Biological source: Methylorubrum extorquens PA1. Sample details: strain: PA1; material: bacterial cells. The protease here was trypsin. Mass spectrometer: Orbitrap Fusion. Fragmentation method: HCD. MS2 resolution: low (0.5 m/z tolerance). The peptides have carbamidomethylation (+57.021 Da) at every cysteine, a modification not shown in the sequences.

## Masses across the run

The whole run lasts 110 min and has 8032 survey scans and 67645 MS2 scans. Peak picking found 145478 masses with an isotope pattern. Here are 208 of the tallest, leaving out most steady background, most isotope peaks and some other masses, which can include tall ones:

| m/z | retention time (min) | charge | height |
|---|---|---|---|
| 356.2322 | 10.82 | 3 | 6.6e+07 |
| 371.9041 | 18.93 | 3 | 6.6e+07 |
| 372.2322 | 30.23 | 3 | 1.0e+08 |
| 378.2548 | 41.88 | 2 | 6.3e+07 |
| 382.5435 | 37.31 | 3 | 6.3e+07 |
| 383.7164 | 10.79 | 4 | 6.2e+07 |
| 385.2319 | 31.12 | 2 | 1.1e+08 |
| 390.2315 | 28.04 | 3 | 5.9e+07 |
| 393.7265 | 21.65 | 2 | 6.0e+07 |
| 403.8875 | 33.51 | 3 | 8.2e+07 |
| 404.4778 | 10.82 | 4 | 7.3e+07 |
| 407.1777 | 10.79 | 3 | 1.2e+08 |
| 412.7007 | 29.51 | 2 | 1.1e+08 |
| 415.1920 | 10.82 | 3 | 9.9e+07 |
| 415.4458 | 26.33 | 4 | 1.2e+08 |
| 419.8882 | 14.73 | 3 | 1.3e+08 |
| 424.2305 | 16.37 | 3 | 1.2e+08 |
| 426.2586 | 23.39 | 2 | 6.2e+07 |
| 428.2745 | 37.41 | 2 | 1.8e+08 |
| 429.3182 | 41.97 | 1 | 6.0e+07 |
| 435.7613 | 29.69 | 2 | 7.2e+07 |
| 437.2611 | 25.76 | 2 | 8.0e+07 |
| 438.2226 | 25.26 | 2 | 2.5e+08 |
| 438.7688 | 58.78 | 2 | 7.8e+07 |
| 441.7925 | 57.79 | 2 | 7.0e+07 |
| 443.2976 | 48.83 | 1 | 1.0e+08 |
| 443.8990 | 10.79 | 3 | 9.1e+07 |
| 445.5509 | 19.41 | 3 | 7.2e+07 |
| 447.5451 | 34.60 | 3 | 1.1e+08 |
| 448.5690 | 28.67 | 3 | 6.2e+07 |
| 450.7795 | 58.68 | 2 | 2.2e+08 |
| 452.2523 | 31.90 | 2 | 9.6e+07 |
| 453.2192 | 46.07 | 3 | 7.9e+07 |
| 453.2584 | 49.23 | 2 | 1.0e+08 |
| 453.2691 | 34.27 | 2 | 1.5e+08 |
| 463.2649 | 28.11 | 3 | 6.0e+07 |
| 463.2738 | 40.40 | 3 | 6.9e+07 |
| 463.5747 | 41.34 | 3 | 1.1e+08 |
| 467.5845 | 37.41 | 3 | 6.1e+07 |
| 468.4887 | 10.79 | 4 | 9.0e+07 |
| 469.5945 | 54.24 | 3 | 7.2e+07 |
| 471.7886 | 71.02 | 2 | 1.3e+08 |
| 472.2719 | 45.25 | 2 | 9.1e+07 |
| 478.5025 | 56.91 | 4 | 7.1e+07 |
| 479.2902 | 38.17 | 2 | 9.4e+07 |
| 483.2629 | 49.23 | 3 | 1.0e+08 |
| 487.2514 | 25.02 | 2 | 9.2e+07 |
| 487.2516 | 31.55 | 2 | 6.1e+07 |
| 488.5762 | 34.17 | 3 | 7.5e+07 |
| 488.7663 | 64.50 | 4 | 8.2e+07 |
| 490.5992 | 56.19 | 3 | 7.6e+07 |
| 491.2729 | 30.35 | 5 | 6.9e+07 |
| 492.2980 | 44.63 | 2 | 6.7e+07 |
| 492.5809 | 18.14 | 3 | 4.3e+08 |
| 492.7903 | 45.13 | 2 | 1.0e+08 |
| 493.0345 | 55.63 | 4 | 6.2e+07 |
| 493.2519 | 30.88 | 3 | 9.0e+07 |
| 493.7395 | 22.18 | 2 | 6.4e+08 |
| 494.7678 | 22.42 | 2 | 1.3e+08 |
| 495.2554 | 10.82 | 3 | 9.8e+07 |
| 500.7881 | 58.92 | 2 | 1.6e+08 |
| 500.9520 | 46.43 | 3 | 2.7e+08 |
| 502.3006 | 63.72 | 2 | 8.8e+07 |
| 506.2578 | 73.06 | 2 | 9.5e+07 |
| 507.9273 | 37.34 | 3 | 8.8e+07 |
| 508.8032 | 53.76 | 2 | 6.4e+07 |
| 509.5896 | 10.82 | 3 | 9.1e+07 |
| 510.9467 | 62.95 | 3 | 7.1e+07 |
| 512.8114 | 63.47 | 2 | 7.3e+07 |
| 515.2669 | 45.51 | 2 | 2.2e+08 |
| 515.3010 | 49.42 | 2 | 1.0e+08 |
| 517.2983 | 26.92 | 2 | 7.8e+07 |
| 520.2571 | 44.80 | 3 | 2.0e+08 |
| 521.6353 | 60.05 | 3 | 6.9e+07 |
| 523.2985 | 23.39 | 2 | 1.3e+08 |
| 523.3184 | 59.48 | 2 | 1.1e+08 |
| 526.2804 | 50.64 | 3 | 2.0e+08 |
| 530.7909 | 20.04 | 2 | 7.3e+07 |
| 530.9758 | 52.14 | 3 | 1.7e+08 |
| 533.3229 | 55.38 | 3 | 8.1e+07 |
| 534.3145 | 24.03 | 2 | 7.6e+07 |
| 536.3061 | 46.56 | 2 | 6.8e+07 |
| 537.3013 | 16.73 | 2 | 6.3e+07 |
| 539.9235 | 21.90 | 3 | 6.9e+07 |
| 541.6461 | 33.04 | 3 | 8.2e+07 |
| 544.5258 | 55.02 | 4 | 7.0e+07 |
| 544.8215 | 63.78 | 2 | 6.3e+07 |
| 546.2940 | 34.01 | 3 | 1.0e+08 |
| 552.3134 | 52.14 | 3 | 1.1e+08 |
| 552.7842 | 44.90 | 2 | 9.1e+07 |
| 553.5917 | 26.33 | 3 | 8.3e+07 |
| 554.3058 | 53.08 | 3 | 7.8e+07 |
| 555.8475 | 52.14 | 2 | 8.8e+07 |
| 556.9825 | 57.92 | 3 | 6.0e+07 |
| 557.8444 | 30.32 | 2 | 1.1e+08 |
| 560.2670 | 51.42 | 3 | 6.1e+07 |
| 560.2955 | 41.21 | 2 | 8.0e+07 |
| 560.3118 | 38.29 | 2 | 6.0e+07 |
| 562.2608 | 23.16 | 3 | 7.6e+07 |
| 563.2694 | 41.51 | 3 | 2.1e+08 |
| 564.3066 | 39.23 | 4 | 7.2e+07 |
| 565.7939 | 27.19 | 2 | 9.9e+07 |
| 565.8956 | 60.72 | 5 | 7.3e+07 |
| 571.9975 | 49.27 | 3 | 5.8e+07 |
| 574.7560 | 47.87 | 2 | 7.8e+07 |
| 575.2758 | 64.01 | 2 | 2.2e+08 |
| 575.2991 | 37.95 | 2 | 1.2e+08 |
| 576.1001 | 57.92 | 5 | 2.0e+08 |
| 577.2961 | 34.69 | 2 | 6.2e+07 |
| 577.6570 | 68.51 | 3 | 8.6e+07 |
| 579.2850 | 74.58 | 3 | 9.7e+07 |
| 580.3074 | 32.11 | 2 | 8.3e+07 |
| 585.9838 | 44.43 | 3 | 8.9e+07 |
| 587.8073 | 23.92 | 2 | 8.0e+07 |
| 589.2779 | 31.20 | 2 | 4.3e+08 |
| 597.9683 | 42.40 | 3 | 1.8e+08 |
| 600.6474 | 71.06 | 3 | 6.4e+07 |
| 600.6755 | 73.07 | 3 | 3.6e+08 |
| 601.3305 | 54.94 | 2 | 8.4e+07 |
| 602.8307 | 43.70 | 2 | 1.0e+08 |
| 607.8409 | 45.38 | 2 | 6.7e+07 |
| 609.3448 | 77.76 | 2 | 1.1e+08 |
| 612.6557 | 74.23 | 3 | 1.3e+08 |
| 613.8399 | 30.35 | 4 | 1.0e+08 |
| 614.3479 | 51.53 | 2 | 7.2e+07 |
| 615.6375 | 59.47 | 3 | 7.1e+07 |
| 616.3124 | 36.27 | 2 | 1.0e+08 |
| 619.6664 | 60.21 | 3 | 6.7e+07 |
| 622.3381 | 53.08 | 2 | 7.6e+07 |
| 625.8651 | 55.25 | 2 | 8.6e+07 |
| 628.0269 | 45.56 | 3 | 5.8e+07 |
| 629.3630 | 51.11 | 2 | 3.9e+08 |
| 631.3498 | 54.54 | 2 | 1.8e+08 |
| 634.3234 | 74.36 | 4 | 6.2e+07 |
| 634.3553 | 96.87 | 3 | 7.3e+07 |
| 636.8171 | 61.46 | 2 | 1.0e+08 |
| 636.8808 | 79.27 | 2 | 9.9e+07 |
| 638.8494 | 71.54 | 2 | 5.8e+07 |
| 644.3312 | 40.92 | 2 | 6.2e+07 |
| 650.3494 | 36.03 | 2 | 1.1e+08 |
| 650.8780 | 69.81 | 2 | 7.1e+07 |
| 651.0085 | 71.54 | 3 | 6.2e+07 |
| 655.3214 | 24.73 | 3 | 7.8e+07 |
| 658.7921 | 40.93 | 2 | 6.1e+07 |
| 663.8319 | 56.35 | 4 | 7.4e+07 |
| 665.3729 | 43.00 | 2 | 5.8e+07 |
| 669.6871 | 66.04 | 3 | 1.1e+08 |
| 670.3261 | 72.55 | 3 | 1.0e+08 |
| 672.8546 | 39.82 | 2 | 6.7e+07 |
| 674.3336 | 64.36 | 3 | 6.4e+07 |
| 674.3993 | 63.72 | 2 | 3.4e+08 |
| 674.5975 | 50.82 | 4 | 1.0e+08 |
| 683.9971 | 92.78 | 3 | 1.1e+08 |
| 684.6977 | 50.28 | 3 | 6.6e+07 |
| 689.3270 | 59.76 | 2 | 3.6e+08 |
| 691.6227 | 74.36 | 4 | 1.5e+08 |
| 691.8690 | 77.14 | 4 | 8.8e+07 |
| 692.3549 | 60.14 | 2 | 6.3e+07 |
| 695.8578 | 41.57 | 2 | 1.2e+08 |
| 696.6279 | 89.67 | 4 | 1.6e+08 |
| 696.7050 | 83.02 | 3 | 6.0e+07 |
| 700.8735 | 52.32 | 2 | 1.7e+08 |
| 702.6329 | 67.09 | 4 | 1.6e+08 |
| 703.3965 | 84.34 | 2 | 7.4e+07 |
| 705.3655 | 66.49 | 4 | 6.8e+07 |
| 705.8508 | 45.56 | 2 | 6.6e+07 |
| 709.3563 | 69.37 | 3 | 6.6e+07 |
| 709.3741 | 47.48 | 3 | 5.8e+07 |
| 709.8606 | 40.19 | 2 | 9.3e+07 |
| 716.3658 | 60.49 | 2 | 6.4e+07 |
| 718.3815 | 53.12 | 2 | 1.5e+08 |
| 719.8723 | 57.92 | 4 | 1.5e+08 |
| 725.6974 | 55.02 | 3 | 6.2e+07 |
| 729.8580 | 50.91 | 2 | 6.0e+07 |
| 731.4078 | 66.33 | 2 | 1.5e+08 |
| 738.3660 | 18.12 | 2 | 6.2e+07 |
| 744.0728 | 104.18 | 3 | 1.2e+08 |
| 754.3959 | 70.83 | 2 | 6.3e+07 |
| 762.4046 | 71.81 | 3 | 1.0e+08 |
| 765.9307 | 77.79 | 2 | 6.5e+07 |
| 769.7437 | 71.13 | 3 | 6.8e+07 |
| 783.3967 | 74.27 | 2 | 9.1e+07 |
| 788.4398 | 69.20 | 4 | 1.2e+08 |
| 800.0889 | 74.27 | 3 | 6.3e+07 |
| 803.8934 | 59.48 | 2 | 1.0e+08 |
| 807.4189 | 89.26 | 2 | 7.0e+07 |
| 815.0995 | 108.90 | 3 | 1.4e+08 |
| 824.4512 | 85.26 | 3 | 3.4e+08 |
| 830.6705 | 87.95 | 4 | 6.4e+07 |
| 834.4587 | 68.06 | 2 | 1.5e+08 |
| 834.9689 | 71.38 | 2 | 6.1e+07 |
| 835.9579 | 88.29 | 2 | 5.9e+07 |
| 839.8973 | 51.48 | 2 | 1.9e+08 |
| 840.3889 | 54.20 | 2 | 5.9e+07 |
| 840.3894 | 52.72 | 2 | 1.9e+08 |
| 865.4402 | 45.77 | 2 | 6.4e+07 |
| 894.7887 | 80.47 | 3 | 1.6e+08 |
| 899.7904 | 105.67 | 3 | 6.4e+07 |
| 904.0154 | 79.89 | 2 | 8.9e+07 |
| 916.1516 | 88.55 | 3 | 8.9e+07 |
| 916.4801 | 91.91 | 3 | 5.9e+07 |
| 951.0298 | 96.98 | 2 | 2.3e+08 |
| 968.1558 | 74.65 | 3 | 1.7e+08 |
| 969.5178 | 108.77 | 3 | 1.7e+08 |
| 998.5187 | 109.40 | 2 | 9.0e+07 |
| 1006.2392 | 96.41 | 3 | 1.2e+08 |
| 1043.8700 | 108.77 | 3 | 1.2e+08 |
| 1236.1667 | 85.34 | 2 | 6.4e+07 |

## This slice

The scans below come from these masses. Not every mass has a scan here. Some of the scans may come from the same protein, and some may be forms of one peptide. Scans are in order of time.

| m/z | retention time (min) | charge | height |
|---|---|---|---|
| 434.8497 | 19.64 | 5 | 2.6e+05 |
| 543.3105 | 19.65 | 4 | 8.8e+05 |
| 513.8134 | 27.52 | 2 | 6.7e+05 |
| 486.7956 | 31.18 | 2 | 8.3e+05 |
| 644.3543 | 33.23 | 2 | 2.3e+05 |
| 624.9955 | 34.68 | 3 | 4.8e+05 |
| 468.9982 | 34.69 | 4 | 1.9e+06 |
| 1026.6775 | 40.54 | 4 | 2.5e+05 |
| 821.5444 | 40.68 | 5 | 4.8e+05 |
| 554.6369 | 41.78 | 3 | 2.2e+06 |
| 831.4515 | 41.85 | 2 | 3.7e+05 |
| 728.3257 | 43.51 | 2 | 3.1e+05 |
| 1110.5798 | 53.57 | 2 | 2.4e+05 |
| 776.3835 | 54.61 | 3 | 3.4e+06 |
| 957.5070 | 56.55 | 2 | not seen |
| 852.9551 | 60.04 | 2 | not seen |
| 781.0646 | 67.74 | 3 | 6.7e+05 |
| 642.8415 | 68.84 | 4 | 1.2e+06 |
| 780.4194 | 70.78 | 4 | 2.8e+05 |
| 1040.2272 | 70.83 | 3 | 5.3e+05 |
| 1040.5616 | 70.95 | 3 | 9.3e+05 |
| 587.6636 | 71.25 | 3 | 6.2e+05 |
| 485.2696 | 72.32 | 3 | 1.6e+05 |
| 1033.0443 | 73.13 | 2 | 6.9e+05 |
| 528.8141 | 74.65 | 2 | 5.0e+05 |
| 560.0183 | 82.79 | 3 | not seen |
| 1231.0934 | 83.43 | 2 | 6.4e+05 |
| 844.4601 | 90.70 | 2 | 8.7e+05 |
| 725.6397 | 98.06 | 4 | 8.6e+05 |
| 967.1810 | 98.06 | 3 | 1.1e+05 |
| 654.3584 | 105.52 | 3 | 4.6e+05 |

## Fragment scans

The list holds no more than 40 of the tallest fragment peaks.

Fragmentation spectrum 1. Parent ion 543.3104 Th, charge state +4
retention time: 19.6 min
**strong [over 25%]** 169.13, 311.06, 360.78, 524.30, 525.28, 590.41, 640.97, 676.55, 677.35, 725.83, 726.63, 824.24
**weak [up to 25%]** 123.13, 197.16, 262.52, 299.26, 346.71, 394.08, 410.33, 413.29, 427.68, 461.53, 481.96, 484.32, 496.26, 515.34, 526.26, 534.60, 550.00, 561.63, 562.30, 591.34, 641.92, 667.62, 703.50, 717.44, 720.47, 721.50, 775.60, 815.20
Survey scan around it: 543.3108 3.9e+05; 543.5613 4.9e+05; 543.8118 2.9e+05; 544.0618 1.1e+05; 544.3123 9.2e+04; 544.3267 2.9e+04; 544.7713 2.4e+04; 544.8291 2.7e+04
Hits:
* RAAPQPVVATGAEAKPTPRPR (99%)
From: HlyC/CorC family of transporters with CBS domains (TK0001_2527, A0A2N9AP93, Methylorubrum extorquens)
Fragment assignments:
562.30: y10++
590.41: y11++
394.08: y11+++
640.97: y12++
676.55: y13++
725.83: y14++
775.60: y15++
824.24: y16++
299.26: b3+
524.30: b5+
311.06: b6++
720.47: b7+
360.78: b7++
703.50: b7-NH3+
410.33: y3-H2O+ or b8++
496.26: b10++ or a5+
721.50: b7+ 13C

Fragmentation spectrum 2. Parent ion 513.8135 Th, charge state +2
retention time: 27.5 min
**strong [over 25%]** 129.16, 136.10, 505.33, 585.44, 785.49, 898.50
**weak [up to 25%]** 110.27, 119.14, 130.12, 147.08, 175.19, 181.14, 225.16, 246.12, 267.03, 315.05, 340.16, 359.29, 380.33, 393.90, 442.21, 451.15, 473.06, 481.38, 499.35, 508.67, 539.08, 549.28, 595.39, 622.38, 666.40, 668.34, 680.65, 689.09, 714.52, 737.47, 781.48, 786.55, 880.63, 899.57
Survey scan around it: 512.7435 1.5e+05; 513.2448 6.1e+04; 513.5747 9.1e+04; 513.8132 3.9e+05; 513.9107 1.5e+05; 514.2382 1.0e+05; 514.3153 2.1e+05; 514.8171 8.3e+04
Hits:
* KLAEPELVK (99%)
From: CarD family transcriptional regulator (BK022_12415, A0A1S1P0B5, Methylorubrum extorquens)
Fragment assignments:
147.08: y1+
246.12: y2+
359.29: y3+
585.44: y5+
714.52: y6+
785.49: y7+
898.50: y8+
442.21: b4+
668.34: b6+
781.48: b7+
880.63: b8+
129.16: y1-H2O+
225.16: b2-NH3+
786.55: y7+ 13C
899.57: y8+ 13C

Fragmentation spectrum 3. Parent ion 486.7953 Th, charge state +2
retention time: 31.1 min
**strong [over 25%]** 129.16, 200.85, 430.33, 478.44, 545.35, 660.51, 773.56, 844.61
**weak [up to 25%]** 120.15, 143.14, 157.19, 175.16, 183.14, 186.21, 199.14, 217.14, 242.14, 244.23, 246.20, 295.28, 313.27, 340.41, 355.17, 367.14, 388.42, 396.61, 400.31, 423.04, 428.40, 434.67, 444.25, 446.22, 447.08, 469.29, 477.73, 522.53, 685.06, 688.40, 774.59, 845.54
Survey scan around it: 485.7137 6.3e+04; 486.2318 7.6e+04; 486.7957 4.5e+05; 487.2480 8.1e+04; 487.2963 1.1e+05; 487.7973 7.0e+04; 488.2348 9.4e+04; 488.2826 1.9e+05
Hits:
* KALDVLTGR (99%)
From: CarD family transcriptional regulator (BK022_12415, A0A1S1P0B5, Methylorubrum extorquens)
Fragment assignments:
175.16: y1+
446.22: y4+
545.35: y5+
660.51: y6+
773.56: y7+
844.61: y8+
423.04: y8++
313.27: b3+
428.40: b4+
157.19: y1-H2O+
183.14: b2-NH3+
295.28: b3-H2O+
477.73: precursor-H2O++
774.59: y7+ 13C
845.54: y8+ 13C

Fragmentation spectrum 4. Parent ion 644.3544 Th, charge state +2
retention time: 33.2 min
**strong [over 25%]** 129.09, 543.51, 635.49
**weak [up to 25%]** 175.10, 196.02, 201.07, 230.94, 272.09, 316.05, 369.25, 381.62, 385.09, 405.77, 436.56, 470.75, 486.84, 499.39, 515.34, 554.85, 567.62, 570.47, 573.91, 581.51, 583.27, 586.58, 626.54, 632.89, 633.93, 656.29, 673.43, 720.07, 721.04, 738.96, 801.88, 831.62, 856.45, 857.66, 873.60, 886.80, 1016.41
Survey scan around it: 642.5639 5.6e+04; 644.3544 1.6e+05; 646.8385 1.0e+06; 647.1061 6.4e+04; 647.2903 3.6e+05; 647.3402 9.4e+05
Hits:
* SDIVSISSARPR (99%)
From: (5-formylfuran-3-yl)methyl phosphate synthase (KEC54_10430, A0AAX3WK93, Methylorubrum extorquens)
Fragment assignments:
272.09: y2+
499.39: y4+
673.43: y6+
873.60: y8+
486.84: y9++
543.51: y10++
316.05: b3+
1016.41: b10+
656.29: y6-NH3+
856.45: y8-NH3+
175.10: y1+ or a2+
635.49: precursor-H2O++

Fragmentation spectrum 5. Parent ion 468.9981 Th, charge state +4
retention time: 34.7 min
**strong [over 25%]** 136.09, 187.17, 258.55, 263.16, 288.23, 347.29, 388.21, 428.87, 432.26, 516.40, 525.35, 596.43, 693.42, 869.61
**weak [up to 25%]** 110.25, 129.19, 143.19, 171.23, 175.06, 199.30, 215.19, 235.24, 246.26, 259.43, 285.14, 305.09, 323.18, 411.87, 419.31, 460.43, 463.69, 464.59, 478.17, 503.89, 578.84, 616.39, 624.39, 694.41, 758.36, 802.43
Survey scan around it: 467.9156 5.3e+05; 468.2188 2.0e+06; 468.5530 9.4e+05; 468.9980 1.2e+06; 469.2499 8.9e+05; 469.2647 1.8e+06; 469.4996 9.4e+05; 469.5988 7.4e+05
Hits:
* QGFKTGEAVVYPAHGVGR (90%)
From: CarD family transcriptional regulator (BK022_12415, A0A1S1P0B5, Methylorubrum extorquens)
Fragment assignments:
175.06: y1+
388.21: y4+
525.35: y5+
263.16: y5++
596.43: y6+
693.42: y7+
347.29: y7++
428.87: y8++
478.17: y9++
419.31: y12+++
215.19: y2-NH3+
802.43: b8-NH3+
305.09: a3+
464.59: precursor-H2O++++
110.25: imm(H)
136.09: imm(Y)
694.41: y7+ 13C

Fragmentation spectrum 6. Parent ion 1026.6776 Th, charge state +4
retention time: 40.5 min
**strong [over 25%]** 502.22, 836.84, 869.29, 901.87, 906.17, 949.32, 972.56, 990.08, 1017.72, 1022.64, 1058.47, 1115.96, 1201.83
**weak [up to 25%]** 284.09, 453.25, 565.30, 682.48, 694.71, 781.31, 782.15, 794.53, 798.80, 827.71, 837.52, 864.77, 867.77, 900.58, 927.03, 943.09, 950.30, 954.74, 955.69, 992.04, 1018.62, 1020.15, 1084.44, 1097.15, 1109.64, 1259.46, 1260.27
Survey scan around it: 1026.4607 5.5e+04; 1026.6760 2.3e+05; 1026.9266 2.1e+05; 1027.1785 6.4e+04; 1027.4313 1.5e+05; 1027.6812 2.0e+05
Hits:
* RGDFYAAGTPRPASDETREDEADAHEPDDGDEEPDAAE (90%)
From: Uncharacterized protein (TK0001_0789, A0A2N9AJ76, Methylorubrum extorquens)
Fragment assignments:
502.22: y5+
1259.46: y12+
781.31: b7+
782.15: b15++
1097.15: b20++
836.84: b23+++
906.17: b25+++
949.32: b26+++
1020.15: b28+++
1058.47: b29+++
1115.96: b31+++
1201.83: b33+++
798.80: y15++ or b22+++
1260.27: y12+ 13C

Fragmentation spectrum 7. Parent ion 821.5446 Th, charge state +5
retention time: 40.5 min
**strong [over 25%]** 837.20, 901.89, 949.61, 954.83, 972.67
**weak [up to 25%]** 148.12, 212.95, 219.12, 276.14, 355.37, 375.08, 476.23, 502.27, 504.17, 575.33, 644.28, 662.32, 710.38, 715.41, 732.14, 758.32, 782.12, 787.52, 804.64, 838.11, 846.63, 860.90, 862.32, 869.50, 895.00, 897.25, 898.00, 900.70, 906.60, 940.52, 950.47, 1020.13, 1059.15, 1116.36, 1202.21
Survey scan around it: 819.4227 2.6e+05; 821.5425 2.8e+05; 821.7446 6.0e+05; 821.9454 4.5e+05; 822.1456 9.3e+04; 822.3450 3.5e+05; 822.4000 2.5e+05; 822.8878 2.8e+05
Same neutral mass as scan 6, in a different charge state and at about the same time. The peaks in common include scan 6's b15++, b23+++, b28+++ and y5+.
Hits:
* RGDFYAAGTPRPASDETREDEADAHEPDDGDEEPDAAE (90%)
From: Uncharacterized protein (TK0001_0789, A0A2N9AJ76, Methylorubrum extorquens)
Fragment assignments:
148.12: y1+
219.12: y2+
502.27: y5+
476.23: b4+
710.38: b6+
782.12: b15++
846.63: b16++
897.25: b17++
732.14: b20+++
837.20: b23+++
1020.13: b28+++
715.41: b14-H2O++

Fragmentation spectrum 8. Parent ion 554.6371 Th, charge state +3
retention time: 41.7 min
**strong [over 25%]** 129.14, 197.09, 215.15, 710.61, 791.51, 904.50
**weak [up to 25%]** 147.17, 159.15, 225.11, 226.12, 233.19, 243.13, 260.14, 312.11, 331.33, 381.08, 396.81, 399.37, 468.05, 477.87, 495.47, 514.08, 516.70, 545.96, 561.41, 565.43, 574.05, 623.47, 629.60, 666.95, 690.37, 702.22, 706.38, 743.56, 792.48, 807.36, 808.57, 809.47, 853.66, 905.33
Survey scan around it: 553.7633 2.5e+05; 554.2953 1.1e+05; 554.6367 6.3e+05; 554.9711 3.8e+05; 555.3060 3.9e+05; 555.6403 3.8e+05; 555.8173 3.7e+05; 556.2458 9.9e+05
Hits:
* EISSVNKITETEALK (99%)
From: CarD family transcriptional regulator (BK022_12415, A0A1S1P0B5, Methylorubrum extorquens)
Fragment assignments:
147.17: y1+
260.14: y2+
331.33: y3+
561.41: y5+
690.37: y6+
791.51: y7+
904.50: y8+
574.05: y10++
623.47: y11++
710.61: y13++
243.13: b2+
129.14: y1-H2O+
312.11: b3-H2O+
477.87: b9-H2O++
215.15: a2+
702.22: b13++ or y13-NH3++
792.48: y7+ 13C
905.33: y8+ 13C

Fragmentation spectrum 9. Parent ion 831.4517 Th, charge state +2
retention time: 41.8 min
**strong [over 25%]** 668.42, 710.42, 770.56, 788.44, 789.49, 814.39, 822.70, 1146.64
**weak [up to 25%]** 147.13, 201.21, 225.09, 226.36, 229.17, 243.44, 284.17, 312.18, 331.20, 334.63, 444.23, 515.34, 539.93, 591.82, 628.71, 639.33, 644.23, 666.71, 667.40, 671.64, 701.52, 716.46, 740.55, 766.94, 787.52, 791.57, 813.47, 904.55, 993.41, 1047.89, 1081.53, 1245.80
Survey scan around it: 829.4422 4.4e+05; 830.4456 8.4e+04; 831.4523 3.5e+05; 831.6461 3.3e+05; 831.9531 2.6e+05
Same neutral mass as scan 8, at another charge and at about the same time. Shared peaks include scan 8's y1+, y3+, y7+, y8+ and y13++.
Hits:
* EISSVNKITETEALK (99%)
From: CarD family transcriptional regulator (BK022_12415, A0A1S1P0B5, Methylorubrum extorquens)
Fragment assignments:
147.13: y1+
331.20: y3+
791.57: y7+
904.55: y8+
1146.64: y10+
1245.80: y11+
710.42: y13++
766.94: y14++
701.52: y13-H2O++
225.09: b2-H2O+
312.18: b3-H2O+
822.70: precursor-H2O++

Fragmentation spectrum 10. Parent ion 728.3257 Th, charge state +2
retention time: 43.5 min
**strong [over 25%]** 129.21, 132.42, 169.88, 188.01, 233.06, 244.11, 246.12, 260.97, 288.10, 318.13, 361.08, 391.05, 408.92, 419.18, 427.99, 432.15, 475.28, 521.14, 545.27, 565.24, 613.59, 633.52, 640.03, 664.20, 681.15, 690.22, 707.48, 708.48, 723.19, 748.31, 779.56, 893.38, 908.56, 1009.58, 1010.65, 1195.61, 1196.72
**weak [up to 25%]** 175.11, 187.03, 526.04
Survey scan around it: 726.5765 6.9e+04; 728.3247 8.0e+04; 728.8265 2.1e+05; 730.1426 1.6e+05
Hits:
* MEGETEAYIADAR (99%)
From: HlyC/CorC family of transporters with CBS domains (TK0001_2527, A0A2N9AP93, Methylorubrum extorquens)
Fragment assignments:
175.11: y1+
246.12: y2+
361.08: y3+
432.15: y4+
545.27: y5+
708.48: y6+
779.56: y7+
908.56: y8+
1009.58: y9+
1195.61: y11+
260.97: b2+
318.13: b3+
748.31: b7+
893.38: b8-H2O+
233.06: a2+
419.18: a4+
1010.65: y9+ 13C
1196.72: y11+ 13C

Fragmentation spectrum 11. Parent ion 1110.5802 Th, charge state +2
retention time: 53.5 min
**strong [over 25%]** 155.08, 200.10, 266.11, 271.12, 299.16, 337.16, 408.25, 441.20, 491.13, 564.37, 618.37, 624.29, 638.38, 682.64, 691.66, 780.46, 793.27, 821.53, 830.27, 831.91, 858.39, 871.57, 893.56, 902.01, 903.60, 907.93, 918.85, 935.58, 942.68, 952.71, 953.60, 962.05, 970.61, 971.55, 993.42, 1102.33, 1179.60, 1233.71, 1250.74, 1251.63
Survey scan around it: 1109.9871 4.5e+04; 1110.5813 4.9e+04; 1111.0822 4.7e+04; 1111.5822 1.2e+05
Hits:
* AGAVPNTKPETIAPPAAATEAATA (60%)
From: Polysaccharide biosynthesis protein (KEC54_11645, A0A2N9AT10, Methylorubrum extorquens), if the peptide is right
Fragment assignments:
970.61: y11+
200.10: b3+
299.16: b4+
1179.60: b12+
1250.74: b13+

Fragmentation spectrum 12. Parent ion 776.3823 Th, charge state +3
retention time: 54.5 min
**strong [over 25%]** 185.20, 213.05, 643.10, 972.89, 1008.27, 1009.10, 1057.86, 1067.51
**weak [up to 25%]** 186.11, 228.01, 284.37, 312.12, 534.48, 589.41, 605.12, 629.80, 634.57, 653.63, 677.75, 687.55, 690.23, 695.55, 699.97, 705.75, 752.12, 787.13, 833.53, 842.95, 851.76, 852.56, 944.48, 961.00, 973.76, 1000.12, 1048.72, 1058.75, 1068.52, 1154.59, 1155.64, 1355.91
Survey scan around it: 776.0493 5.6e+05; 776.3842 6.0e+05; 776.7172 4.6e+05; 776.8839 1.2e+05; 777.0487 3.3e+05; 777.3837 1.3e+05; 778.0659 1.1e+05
Hits:
* IAQPSALHSQFSDPSNTELWV (50%)
From: PAS domain-containing protein (KEC54_25030, A0A2N9AJW4, Methylorubrum extorquens), if the peptide is right
Fragment assignments:
1008.27: y18++
185.20: b2+
634.57: b12++

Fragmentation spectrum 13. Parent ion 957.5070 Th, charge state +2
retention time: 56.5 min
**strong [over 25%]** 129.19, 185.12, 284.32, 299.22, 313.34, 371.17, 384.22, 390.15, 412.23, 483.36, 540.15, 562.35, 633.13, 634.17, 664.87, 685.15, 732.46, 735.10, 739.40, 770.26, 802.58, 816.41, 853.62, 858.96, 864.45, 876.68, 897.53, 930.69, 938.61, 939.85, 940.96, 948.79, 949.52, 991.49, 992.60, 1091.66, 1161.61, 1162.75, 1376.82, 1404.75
Hits:
* AIVAGVGGQAVTSAVAGDGTGR (90%)
From: (5-formylfuran-3-yl)methyl phosphate synthase (KEC54_10430, A0AAX3WK93, Methylorubrum extorquens)
Fragment assignments:
390.15: y4+
562.35: y6+
633.13: y7+
732.46: y8+
991.49: y11+
1161.61: y13+
185.12: b2+
284.32: b3+
412.23: b5+
948.79: precursor-H2O++

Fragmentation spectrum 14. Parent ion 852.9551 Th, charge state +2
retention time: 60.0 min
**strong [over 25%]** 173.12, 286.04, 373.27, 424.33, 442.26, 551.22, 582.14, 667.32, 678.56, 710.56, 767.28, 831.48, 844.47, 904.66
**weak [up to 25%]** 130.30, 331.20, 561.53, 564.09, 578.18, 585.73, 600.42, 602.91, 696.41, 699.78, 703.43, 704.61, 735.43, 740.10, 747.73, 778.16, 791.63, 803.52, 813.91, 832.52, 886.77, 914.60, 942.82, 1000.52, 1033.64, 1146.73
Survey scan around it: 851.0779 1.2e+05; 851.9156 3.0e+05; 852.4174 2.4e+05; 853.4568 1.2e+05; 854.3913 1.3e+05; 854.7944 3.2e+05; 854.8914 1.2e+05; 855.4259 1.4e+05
Compared with scan 8, the neutral mass is about 43.01 Da heavier. Shared peaks include scan 8's y3+, y5+, y7+, y8+ and y13++. Moved by the same mass: scan 8's b2+ to 286.04.
Hits:
* [+43.0058]-EISSVNKITETEALK (90%)
From: CarD family transcriptional regulator (BK022_12415, A0A1S1P0B5, Methylorubrum extorquens)
Fragment assignments:
331.20: y3+
561.53: y5+
791.63: y7+
904.66: y8+
1146.73: y10+
667.32: y12++
710.56: y13++
767.28: y14++
173.12: b1+
286.04: b2+
373.27: b3+
914.60: b8+
130.30: y1-NH3+
442.26: b4-H2O+ or y4-H2O+

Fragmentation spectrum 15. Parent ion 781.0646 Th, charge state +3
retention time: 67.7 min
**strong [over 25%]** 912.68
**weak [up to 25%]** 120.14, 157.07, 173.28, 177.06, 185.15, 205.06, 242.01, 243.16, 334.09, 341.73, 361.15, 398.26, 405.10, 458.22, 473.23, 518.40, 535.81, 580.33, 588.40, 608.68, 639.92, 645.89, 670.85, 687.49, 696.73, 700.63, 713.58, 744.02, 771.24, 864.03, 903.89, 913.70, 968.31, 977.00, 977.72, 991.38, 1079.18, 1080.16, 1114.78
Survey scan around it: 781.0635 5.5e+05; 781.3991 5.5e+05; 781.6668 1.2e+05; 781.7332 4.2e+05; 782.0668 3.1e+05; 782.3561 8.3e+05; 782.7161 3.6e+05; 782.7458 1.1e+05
Hits:
* LAGFEPGEDIEIQVTGARPGER (99%)
From: Polysaccharide biosynthesis protein (KEC54_11645, A0A2N9AT10, Methylorubrum extorquens)
Fragment assignments:
361.15: y3+
458.22: y4+
535.81: y10++
713.58: y13++
771.24: y14++
864.03: y16++
912.68: y17++
608.68: y17+++
977.00: y18++
1079.18: y20++
1114.78: y21++
185.15: b2+
242.01: b3+
518.40: b5+
968.31: y18-H2O++ or y18-NH3++
120.14: imm(F)

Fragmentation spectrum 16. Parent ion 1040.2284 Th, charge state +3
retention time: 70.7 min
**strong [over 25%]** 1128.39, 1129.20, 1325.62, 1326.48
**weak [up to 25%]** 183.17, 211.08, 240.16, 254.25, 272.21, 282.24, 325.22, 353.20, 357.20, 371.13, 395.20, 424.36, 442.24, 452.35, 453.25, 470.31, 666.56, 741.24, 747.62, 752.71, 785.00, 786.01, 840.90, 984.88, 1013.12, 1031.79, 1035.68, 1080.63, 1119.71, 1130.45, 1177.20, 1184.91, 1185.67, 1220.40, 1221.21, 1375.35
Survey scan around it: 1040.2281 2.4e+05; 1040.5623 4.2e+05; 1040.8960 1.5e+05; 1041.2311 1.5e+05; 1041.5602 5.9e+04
Hits:
* IGTVVPLALPPPRPAAPQAPDTDAAQAAEAGR (90%)
From: HlyC/CorC family of transporters with CBS domains (TK0001_2527, A0A2N9AP93, Methylorubrum extorquens)
Fragment assignments:
785.00: y16++
1128.39: y23++
752.71: y23+++
1184.91: y24++
1220.40: y25++
1325.62: y27++
272.21: b3+
371.13: b4+
470.31: b5+
1080.63: b22++
1326.48: y14-NH3+
254.25: b3-H2O+
353.20: b4-H2O+
452.35: b5-H2O+
442.24: a5+

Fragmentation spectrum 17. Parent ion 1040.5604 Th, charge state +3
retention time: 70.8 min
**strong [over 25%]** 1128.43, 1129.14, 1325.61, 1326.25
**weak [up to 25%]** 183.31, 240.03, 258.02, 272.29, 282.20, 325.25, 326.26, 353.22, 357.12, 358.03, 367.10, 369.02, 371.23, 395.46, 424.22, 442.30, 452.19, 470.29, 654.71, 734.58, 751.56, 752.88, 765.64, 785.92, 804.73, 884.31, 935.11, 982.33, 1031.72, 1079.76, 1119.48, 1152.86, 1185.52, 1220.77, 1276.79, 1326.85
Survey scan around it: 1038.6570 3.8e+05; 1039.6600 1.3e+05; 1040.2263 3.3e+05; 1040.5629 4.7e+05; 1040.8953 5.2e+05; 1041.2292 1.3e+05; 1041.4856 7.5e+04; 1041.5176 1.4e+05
Hits:
* IGTVVPLALPPPRPAAPQAPDTDAAQAAEAGR as its M+1 isotope (15%)
* IGTVVPLALPPPRPAAPQ[+0.9840]APDTDAAQAAEAGR (15%)
* IGTVVPLALPPPRPAAPQAPDTDAAQ[+0.9840]AAEAGR (10%)
From: HlyC/CorC family of transporters with CBS domains (TK0001_2527, A0A2N9AP93, Methylorubrum extorquens), if the peptide is right
Fragment assignments (first sequence):
982.33: y20++
1079.76: y22++
1128.43: y23++
1276.79: y26++
1325.61: y27++
272.29: b3+
371.23: b4+
470.29: b5+
751.56: b8+
353.22: b4-H2O+
452.19: b5-H2O+
1129.14: b23-H2O++
442.30: a5+

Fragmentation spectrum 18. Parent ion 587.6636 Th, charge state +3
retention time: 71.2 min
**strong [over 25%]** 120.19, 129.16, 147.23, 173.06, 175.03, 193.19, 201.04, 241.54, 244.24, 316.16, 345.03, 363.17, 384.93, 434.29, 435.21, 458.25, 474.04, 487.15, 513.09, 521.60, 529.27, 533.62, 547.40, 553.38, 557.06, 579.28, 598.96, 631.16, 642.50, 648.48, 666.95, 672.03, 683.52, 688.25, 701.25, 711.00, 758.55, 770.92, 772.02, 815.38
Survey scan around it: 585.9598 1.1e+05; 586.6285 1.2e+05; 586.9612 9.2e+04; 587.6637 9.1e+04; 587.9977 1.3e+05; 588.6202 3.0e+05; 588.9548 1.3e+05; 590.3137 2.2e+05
Hits:
* SLDLGKVDLTATLASTR (99%)
From: HlyC/CorC family of transporters with CBS domains (TK0001_2527, A0A2N9AP93, Methylorubrum extorquens)
Fragment assignments:
175.03: y1+
363.17: y3+
434.29: y4+
547.40: y5+
648.48: y6+
666.95: y13++
201.04: b2+
316.16: b3+
557.06: b11++
173.06: a2+

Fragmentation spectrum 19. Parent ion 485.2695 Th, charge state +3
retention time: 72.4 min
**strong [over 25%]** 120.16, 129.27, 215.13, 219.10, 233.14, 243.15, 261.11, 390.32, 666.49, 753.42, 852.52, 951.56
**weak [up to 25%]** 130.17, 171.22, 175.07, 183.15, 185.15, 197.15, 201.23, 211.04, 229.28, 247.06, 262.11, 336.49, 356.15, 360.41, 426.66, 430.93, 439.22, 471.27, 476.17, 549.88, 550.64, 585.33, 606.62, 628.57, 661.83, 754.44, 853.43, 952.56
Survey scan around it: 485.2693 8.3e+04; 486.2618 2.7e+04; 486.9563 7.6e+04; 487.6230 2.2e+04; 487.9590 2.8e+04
Hits:
* LELFVVSFEKDK (99%)
From: CarD family transcriptional regulator (BK022_12415, A0A1S1P0B5, Methylorubrum extorquens)
Fragment assignments:
390.32: y3+
666.49: y5+
753.42: y6+
852.52: y7+
426.66: y7++
951.56: y8+
476.17: y8++
549.88: y9++
606.62: y10++
243.15: b2+
356.15: b3+
215.13: a2+
120.16: imm(F)
754.44: y6+ 13C
853.43: y7+ 13C
952.56: y8+ 13C

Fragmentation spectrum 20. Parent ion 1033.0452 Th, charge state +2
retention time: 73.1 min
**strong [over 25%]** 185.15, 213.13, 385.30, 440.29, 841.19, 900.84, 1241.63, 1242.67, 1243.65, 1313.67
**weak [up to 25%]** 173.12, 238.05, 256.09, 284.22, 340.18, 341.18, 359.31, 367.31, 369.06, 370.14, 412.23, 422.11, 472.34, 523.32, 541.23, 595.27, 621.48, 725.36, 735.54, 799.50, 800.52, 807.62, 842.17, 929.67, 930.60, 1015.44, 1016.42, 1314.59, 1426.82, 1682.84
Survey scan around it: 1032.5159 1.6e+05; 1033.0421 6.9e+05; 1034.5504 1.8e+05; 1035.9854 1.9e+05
Hits:
* LVATPSALAPESEPDDLIAR (90%)
From: Polysaccharide biosynthesis protein (KEC54_11645, A0A2N9AT10, Methylorubrum extorquens)
Fragment assignments:
359.31: y3+
472.34: y4+
799.50: y7+
1015.44: y9+
1241.63: y11+
621.48: y11++
841.19: y16++
213.13: b2+
284.22: b3+
385.30: b4+
367.31: b4-H2O+
735.54: b8-H2O+
185.15: a2+
256.09: a3+

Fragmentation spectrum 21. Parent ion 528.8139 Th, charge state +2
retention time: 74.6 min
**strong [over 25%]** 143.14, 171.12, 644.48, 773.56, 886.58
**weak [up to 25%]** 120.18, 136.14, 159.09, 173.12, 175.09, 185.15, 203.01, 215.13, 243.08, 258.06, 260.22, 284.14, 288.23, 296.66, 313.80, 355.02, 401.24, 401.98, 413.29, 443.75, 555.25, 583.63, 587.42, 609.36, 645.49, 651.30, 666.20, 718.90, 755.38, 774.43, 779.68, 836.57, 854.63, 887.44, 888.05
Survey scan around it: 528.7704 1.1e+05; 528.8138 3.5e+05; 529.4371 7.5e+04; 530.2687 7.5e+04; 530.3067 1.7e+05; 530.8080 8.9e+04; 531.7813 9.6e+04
Hits:
* AVLEGWILR (99%)
From: Polysaccharide biosynthesis protein (KEC54_11645, A0A2N9AT10, Methylorubrum extorquens)
Fragment assignments:
175.09: y1+
288.23: y2+
401.24: y3+
587.42: y4+
644.48: y5+
773.56: y6+
886.58: y7+
443.75: y7++
171.12: b2+
284.14: b3+
413.29: b4+
755.38: y6-H2O+
143.14: a2+
854.63: a8+
159.09: imm(W)
645.49: y5+ 13C
774.43: y6+ 13C
887.44: y7+ 13C

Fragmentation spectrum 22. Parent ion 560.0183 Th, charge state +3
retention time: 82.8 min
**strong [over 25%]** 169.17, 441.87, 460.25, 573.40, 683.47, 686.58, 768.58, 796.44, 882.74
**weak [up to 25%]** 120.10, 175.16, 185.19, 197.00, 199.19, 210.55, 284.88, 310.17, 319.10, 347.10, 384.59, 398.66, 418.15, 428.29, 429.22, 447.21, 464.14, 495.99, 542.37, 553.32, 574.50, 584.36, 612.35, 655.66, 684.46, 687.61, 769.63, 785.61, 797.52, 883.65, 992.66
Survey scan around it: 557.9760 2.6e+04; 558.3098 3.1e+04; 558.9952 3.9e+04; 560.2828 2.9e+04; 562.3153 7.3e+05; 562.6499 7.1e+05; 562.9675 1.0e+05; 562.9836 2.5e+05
Hits:
* LRGADVALPVLILTAR (99%)
From: DNA-binding response regulator (BK022_26600, A0A1S1NVK1, Methylorubrum extorquens)
Fragment assignments:
175.16: y1+
347.10: y3+
460.25: y4+
573.40: y5+
686.58: y6+
785.61: y7+
882.74: y8+
441.87: y8++
612.35: b6+
683.47: b7+
796.44: b8+
398.66: b8++
447.21: b9++
992.66: b10+
553.32: b11++
310.17: b3-NH3+
584.36: a6+
574.50: y5+ 13C
684.46: b7+ 13C
687.61: y6+ 13C
797.52: b8+ 13C
883.65: y8+ 13C

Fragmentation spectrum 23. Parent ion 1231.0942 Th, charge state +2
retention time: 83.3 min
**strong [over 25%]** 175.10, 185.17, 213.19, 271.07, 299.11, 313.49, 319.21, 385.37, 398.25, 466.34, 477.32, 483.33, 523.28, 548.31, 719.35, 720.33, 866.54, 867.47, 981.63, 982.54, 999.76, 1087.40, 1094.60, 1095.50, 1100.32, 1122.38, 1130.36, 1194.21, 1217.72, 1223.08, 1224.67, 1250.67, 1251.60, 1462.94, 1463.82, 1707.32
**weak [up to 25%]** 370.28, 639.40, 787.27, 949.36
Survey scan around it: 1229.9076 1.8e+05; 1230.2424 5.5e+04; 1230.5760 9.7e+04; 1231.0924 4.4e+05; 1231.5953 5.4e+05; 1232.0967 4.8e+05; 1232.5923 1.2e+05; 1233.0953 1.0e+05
Hits: no reliable match

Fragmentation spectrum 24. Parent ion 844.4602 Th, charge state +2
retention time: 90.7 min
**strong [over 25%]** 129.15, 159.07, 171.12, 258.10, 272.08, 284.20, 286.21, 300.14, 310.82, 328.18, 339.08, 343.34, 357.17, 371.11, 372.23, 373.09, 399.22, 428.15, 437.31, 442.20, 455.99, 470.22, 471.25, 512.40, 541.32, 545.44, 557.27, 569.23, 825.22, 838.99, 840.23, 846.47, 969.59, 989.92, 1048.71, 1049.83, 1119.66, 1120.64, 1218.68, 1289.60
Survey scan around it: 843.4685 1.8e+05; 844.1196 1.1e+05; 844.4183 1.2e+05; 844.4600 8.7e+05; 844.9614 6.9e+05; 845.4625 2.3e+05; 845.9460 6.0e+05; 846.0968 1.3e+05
Hits:
* ADIVAVASDTSLGDLLK (99%)
From: HlyC/CorC family of transporters with CBS domains (TK0001_2527, A0A2N9AP93, Methylorubrum extorquens)
Fragment assignments:
373.09: y3+
545.44: y5+
846.47: y8+
1048.71: y10+
1119.66: y11+
1218.68: y12+
1289.60: y13+
300.14: b3+
399.22: b4+
470.22: b5+
569.23: b6+
129.15: y1-H2O+
159.07: a2+
272.08: a3+
471.25: b5+ 13C

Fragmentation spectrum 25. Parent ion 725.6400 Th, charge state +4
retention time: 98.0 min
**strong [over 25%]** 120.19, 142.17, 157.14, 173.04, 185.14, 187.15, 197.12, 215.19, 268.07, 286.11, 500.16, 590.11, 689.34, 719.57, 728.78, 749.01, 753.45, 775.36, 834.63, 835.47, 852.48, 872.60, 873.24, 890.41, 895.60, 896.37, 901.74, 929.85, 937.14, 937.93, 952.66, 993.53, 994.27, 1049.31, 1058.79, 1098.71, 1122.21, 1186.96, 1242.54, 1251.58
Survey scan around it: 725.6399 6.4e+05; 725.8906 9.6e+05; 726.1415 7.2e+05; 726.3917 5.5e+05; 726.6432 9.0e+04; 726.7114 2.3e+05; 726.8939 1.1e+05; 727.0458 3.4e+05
Hits:
* ITAIEEQEIAGYKLELFVVSFEKDK (99%)
From: CarD family transcriptional regulator (BK022_12415, A0A1S1P0B5, Methylorubrum extorquens)
Fragment assignments:
753.45: y6+
852.48: y7+
873.24: y14++
937.14: y16++
993.53: y17++
1122.21: y19++
1186.96: y20++
1251.58: y21++
834.63: y21+++
929.85: y24+++
215.19: b2+
286.11: b3+
197.12: b2-H2O+
187.15: a2+
500.16: a5+
901.74: y15++ or b16++
1098.71: y9+ or b10+
1242.54: y21-H2O++ or y21-NH3++
120.19: imm(F)

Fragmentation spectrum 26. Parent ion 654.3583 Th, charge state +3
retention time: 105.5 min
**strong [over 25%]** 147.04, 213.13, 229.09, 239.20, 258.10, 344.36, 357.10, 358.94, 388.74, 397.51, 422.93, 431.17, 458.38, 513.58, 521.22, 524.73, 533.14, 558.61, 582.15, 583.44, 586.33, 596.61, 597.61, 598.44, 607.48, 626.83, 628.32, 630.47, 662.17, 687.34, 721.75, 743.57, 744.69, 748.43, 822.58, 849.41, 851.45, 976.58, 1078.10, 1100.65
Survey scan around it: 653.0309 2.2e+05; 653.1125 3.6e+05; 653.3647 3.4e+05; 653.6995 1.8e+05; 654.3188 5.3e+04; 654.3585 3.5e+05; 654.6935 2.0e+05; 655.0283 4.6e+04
Hits:
* LQTEYLIDLEDAVVAIR (90%)
From: Membrane protein of uknown function UCP014873 (TK0001_4944, A0A2N9AW09, Methylorubrum extorquens)
Fragment assignments:
458.38: y4+
628.32: y6+
743.57: y7+
1100.65: y10+
607.48: y11++
748.43: b6+
976.58: b8+
744.69: y7+ 13C

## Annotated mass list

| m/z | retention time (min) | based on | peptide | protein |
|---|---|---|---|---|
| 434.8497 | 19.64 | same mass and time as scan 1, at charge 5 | RAAPQPVVATGAEAKPTPRPR | HlyC/CorC family of transporters with CBS domains (A0A2N9AP93) |
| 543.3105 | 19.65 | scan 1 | RAAPQPVVATGAEAKPTPRPR | HlyC/CorC family of transporters with CBS domains (A0A2N9AP93) |
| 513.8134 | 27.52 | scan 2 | KLAEPELVK | CarD family transcriptional regulator (A0A1S1P0B5) |
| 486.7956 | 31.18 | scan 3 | KALDVLTGR | CarD family transcriptional regulator (A0A1S1P0B5) |
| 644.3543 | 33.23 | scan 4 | SDIVSISSARPR | (5-formylfuran-3-yl)methyl phosphate synthase (A0AAX3WK93) |
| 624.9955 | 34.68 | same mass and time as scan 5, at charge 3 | QGFKTGEAVVYPAHGVGR | CarD family transcriptional regulator (A0A1S1P0B5) |
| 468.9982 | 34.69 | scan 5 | QGFKTGEAVVYPAHGVGR | CarD family transcriptional regulator (A0A1S1P0B5) |
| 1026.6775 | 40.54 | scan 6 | RGDFYAAGTPRPASDETREDEADAHEPDDGDEEPDAAE | Uncharacterized protein (A0A2N9AJ76) |
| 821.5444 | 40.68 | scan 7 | RGDFYAAGTPRPASDETREDEADAHEPDDGDEEPDAAE | Uncharacterized protein (A0A2N9AJ76) |
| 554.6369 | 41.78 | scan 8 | EISSVNKITETEALK | CarD family transcriptional regulator (A0A1S1P0B5) |
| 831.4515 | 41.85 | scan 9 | EISSVNKITETEALK | CarD family transcriptional regulator (A0A1S1P0B5) |
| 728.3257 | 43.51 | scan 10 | MEGETEAYIADAR | HlyC/CorC family of transporters with CBS domains (A0A2N9AP93) |
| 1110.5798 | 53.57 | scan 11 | AGAVPNTKPETIAPPAAATEAATA (uncertain) | Polysaccharide biosynthesis protein (A0A2N9AT10), if the peptide is right |
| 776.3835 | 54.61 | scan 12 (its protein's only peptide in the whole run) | IAQPSALHSQFSDPSNTELWV (only a guess) | PAS domain-containing protein (A0A2N9AJW4), if the peptide is right (rests on one peptide) |
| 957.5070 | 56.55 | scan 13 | AIVAGVGGQAVTSAVAGDGTGR | (5-formylfuran-3-yl)methyl phosphate synthase (A0AAX3WK93) |
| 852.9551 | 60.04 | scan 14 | [+43.0058]-EISSVNKITETEALK | CarD family transcriptional regulator (A0A1S1P0B5) |
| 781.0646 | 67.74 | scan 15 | LAGFEPGEDIEIQVTGARPGER | Polysaccharide biosynthesis protein (A0A2N9AT10) |
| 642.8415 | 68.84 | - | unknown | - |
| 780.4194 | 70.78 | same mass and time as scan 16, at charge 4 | IGTVVPLALPPPRPAAPQAPDTDAAQAAEAGR | HlyC/CorC family of transporters with CBS domains (A0A2N9AP93) |
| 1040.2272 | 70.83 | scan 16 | IGTVVPLALPPPRPAAPQAPDTDAAQAAEAGR | HlyC/CorC family of transporters with CBS domains (A0A2N9AP93) |
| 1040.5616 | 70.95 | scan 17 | IGTVVPLALPPPRPAAPQAPDTDAAQAAEAGR as its M+1 isotope (only a guess) | HlyC/CorC family of transporters with CBS domains (A0A2N9AP93), if the peptide is right |
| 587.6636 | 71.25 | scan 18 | SLDLGKVDLTATLASTR | HlyC/CorC family of transporters with CBS domains (A0A2N9AP93) |
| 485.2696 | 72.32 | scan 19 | LELFVVSFEKDK | CarD family transcriptional regulator (A0A1S1P0B5) |
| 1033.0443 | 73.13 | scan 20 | LVATPSALAPESEPDDLIAR | Polysaccharide biosynthesis protein (A0A2N9AT10) |
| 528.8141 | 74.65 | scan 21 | AVLEGWILR | Polysaccharide biosynthesis protein (A0A2N9AT10) |
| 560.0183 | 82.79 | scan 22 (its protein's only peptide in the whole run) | LRGADVALPVLILTAR | DNA-binding response regulator (A0A1S1NVK1) (rests on one peptide) |
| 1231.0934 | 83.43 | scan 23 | unknown | - |
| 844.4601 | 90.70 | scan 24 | ADIVAVASDTSLGDLLK | HlyC/CorC family of transporters with CBS domains (A0A2N9AP93) |
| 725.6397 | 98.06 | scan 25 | ITAIEEQEIAGYKLELFVVSFEKDK | CarD family transcriptional regulator (A0A1S1P0B5) |
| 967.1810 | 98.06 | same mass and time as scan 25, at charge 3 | ITAIEEQEIAGYKLELFVVSFEKDK | CarD family transcriptional regulator (A0A1S1P0B5) |
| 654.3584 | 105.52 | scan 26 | LQTEYLIDLEDAVVAIR | Membrane protein of uknown function UCP014873 (A0A2N9AW09) |

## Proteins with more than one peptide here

- Scans 1, 10, 16, 18 and 24: 5 peptides of HlyC/CorC family of transporters with CBS domains (TK0001_2527, A0A2N9AP93, Methylorubrum extorquens). These scans cover residues 87-103, 146-166, 177-193, 263-275 and 351-382 of its 382 residues. Scan 17 may belong here too.
- Scans 2, 3, 5, 8, 9, 14, 19 and 25: 6 peptides of CarD family transcriptional regulator (BK022_12415, A0A1S1P0B5, Methylorubrum extorquens). These scans cover residues 13-55, 72-89 and 150-164 of its 196 residues.
- Scans 4 and 13: 2 peptides of (5-formylfuran-3-yl)methyl phosphate synthase (KEC54_10430, A0AAX3WK93, Methylorubrum extorquens). These scans cover residues 2-13 and 55-76 of its 236 residues.
- Scans 15, 20 and 21: 3 peptides of Polysaccharide biosynthesis protein (KEC54_11645, A0A2N9AT10, Methylorubrum extorquens). These scans cover residues 221-240, 545-566 and 598-606 of its 657 residues. Scan 11 may belong here too.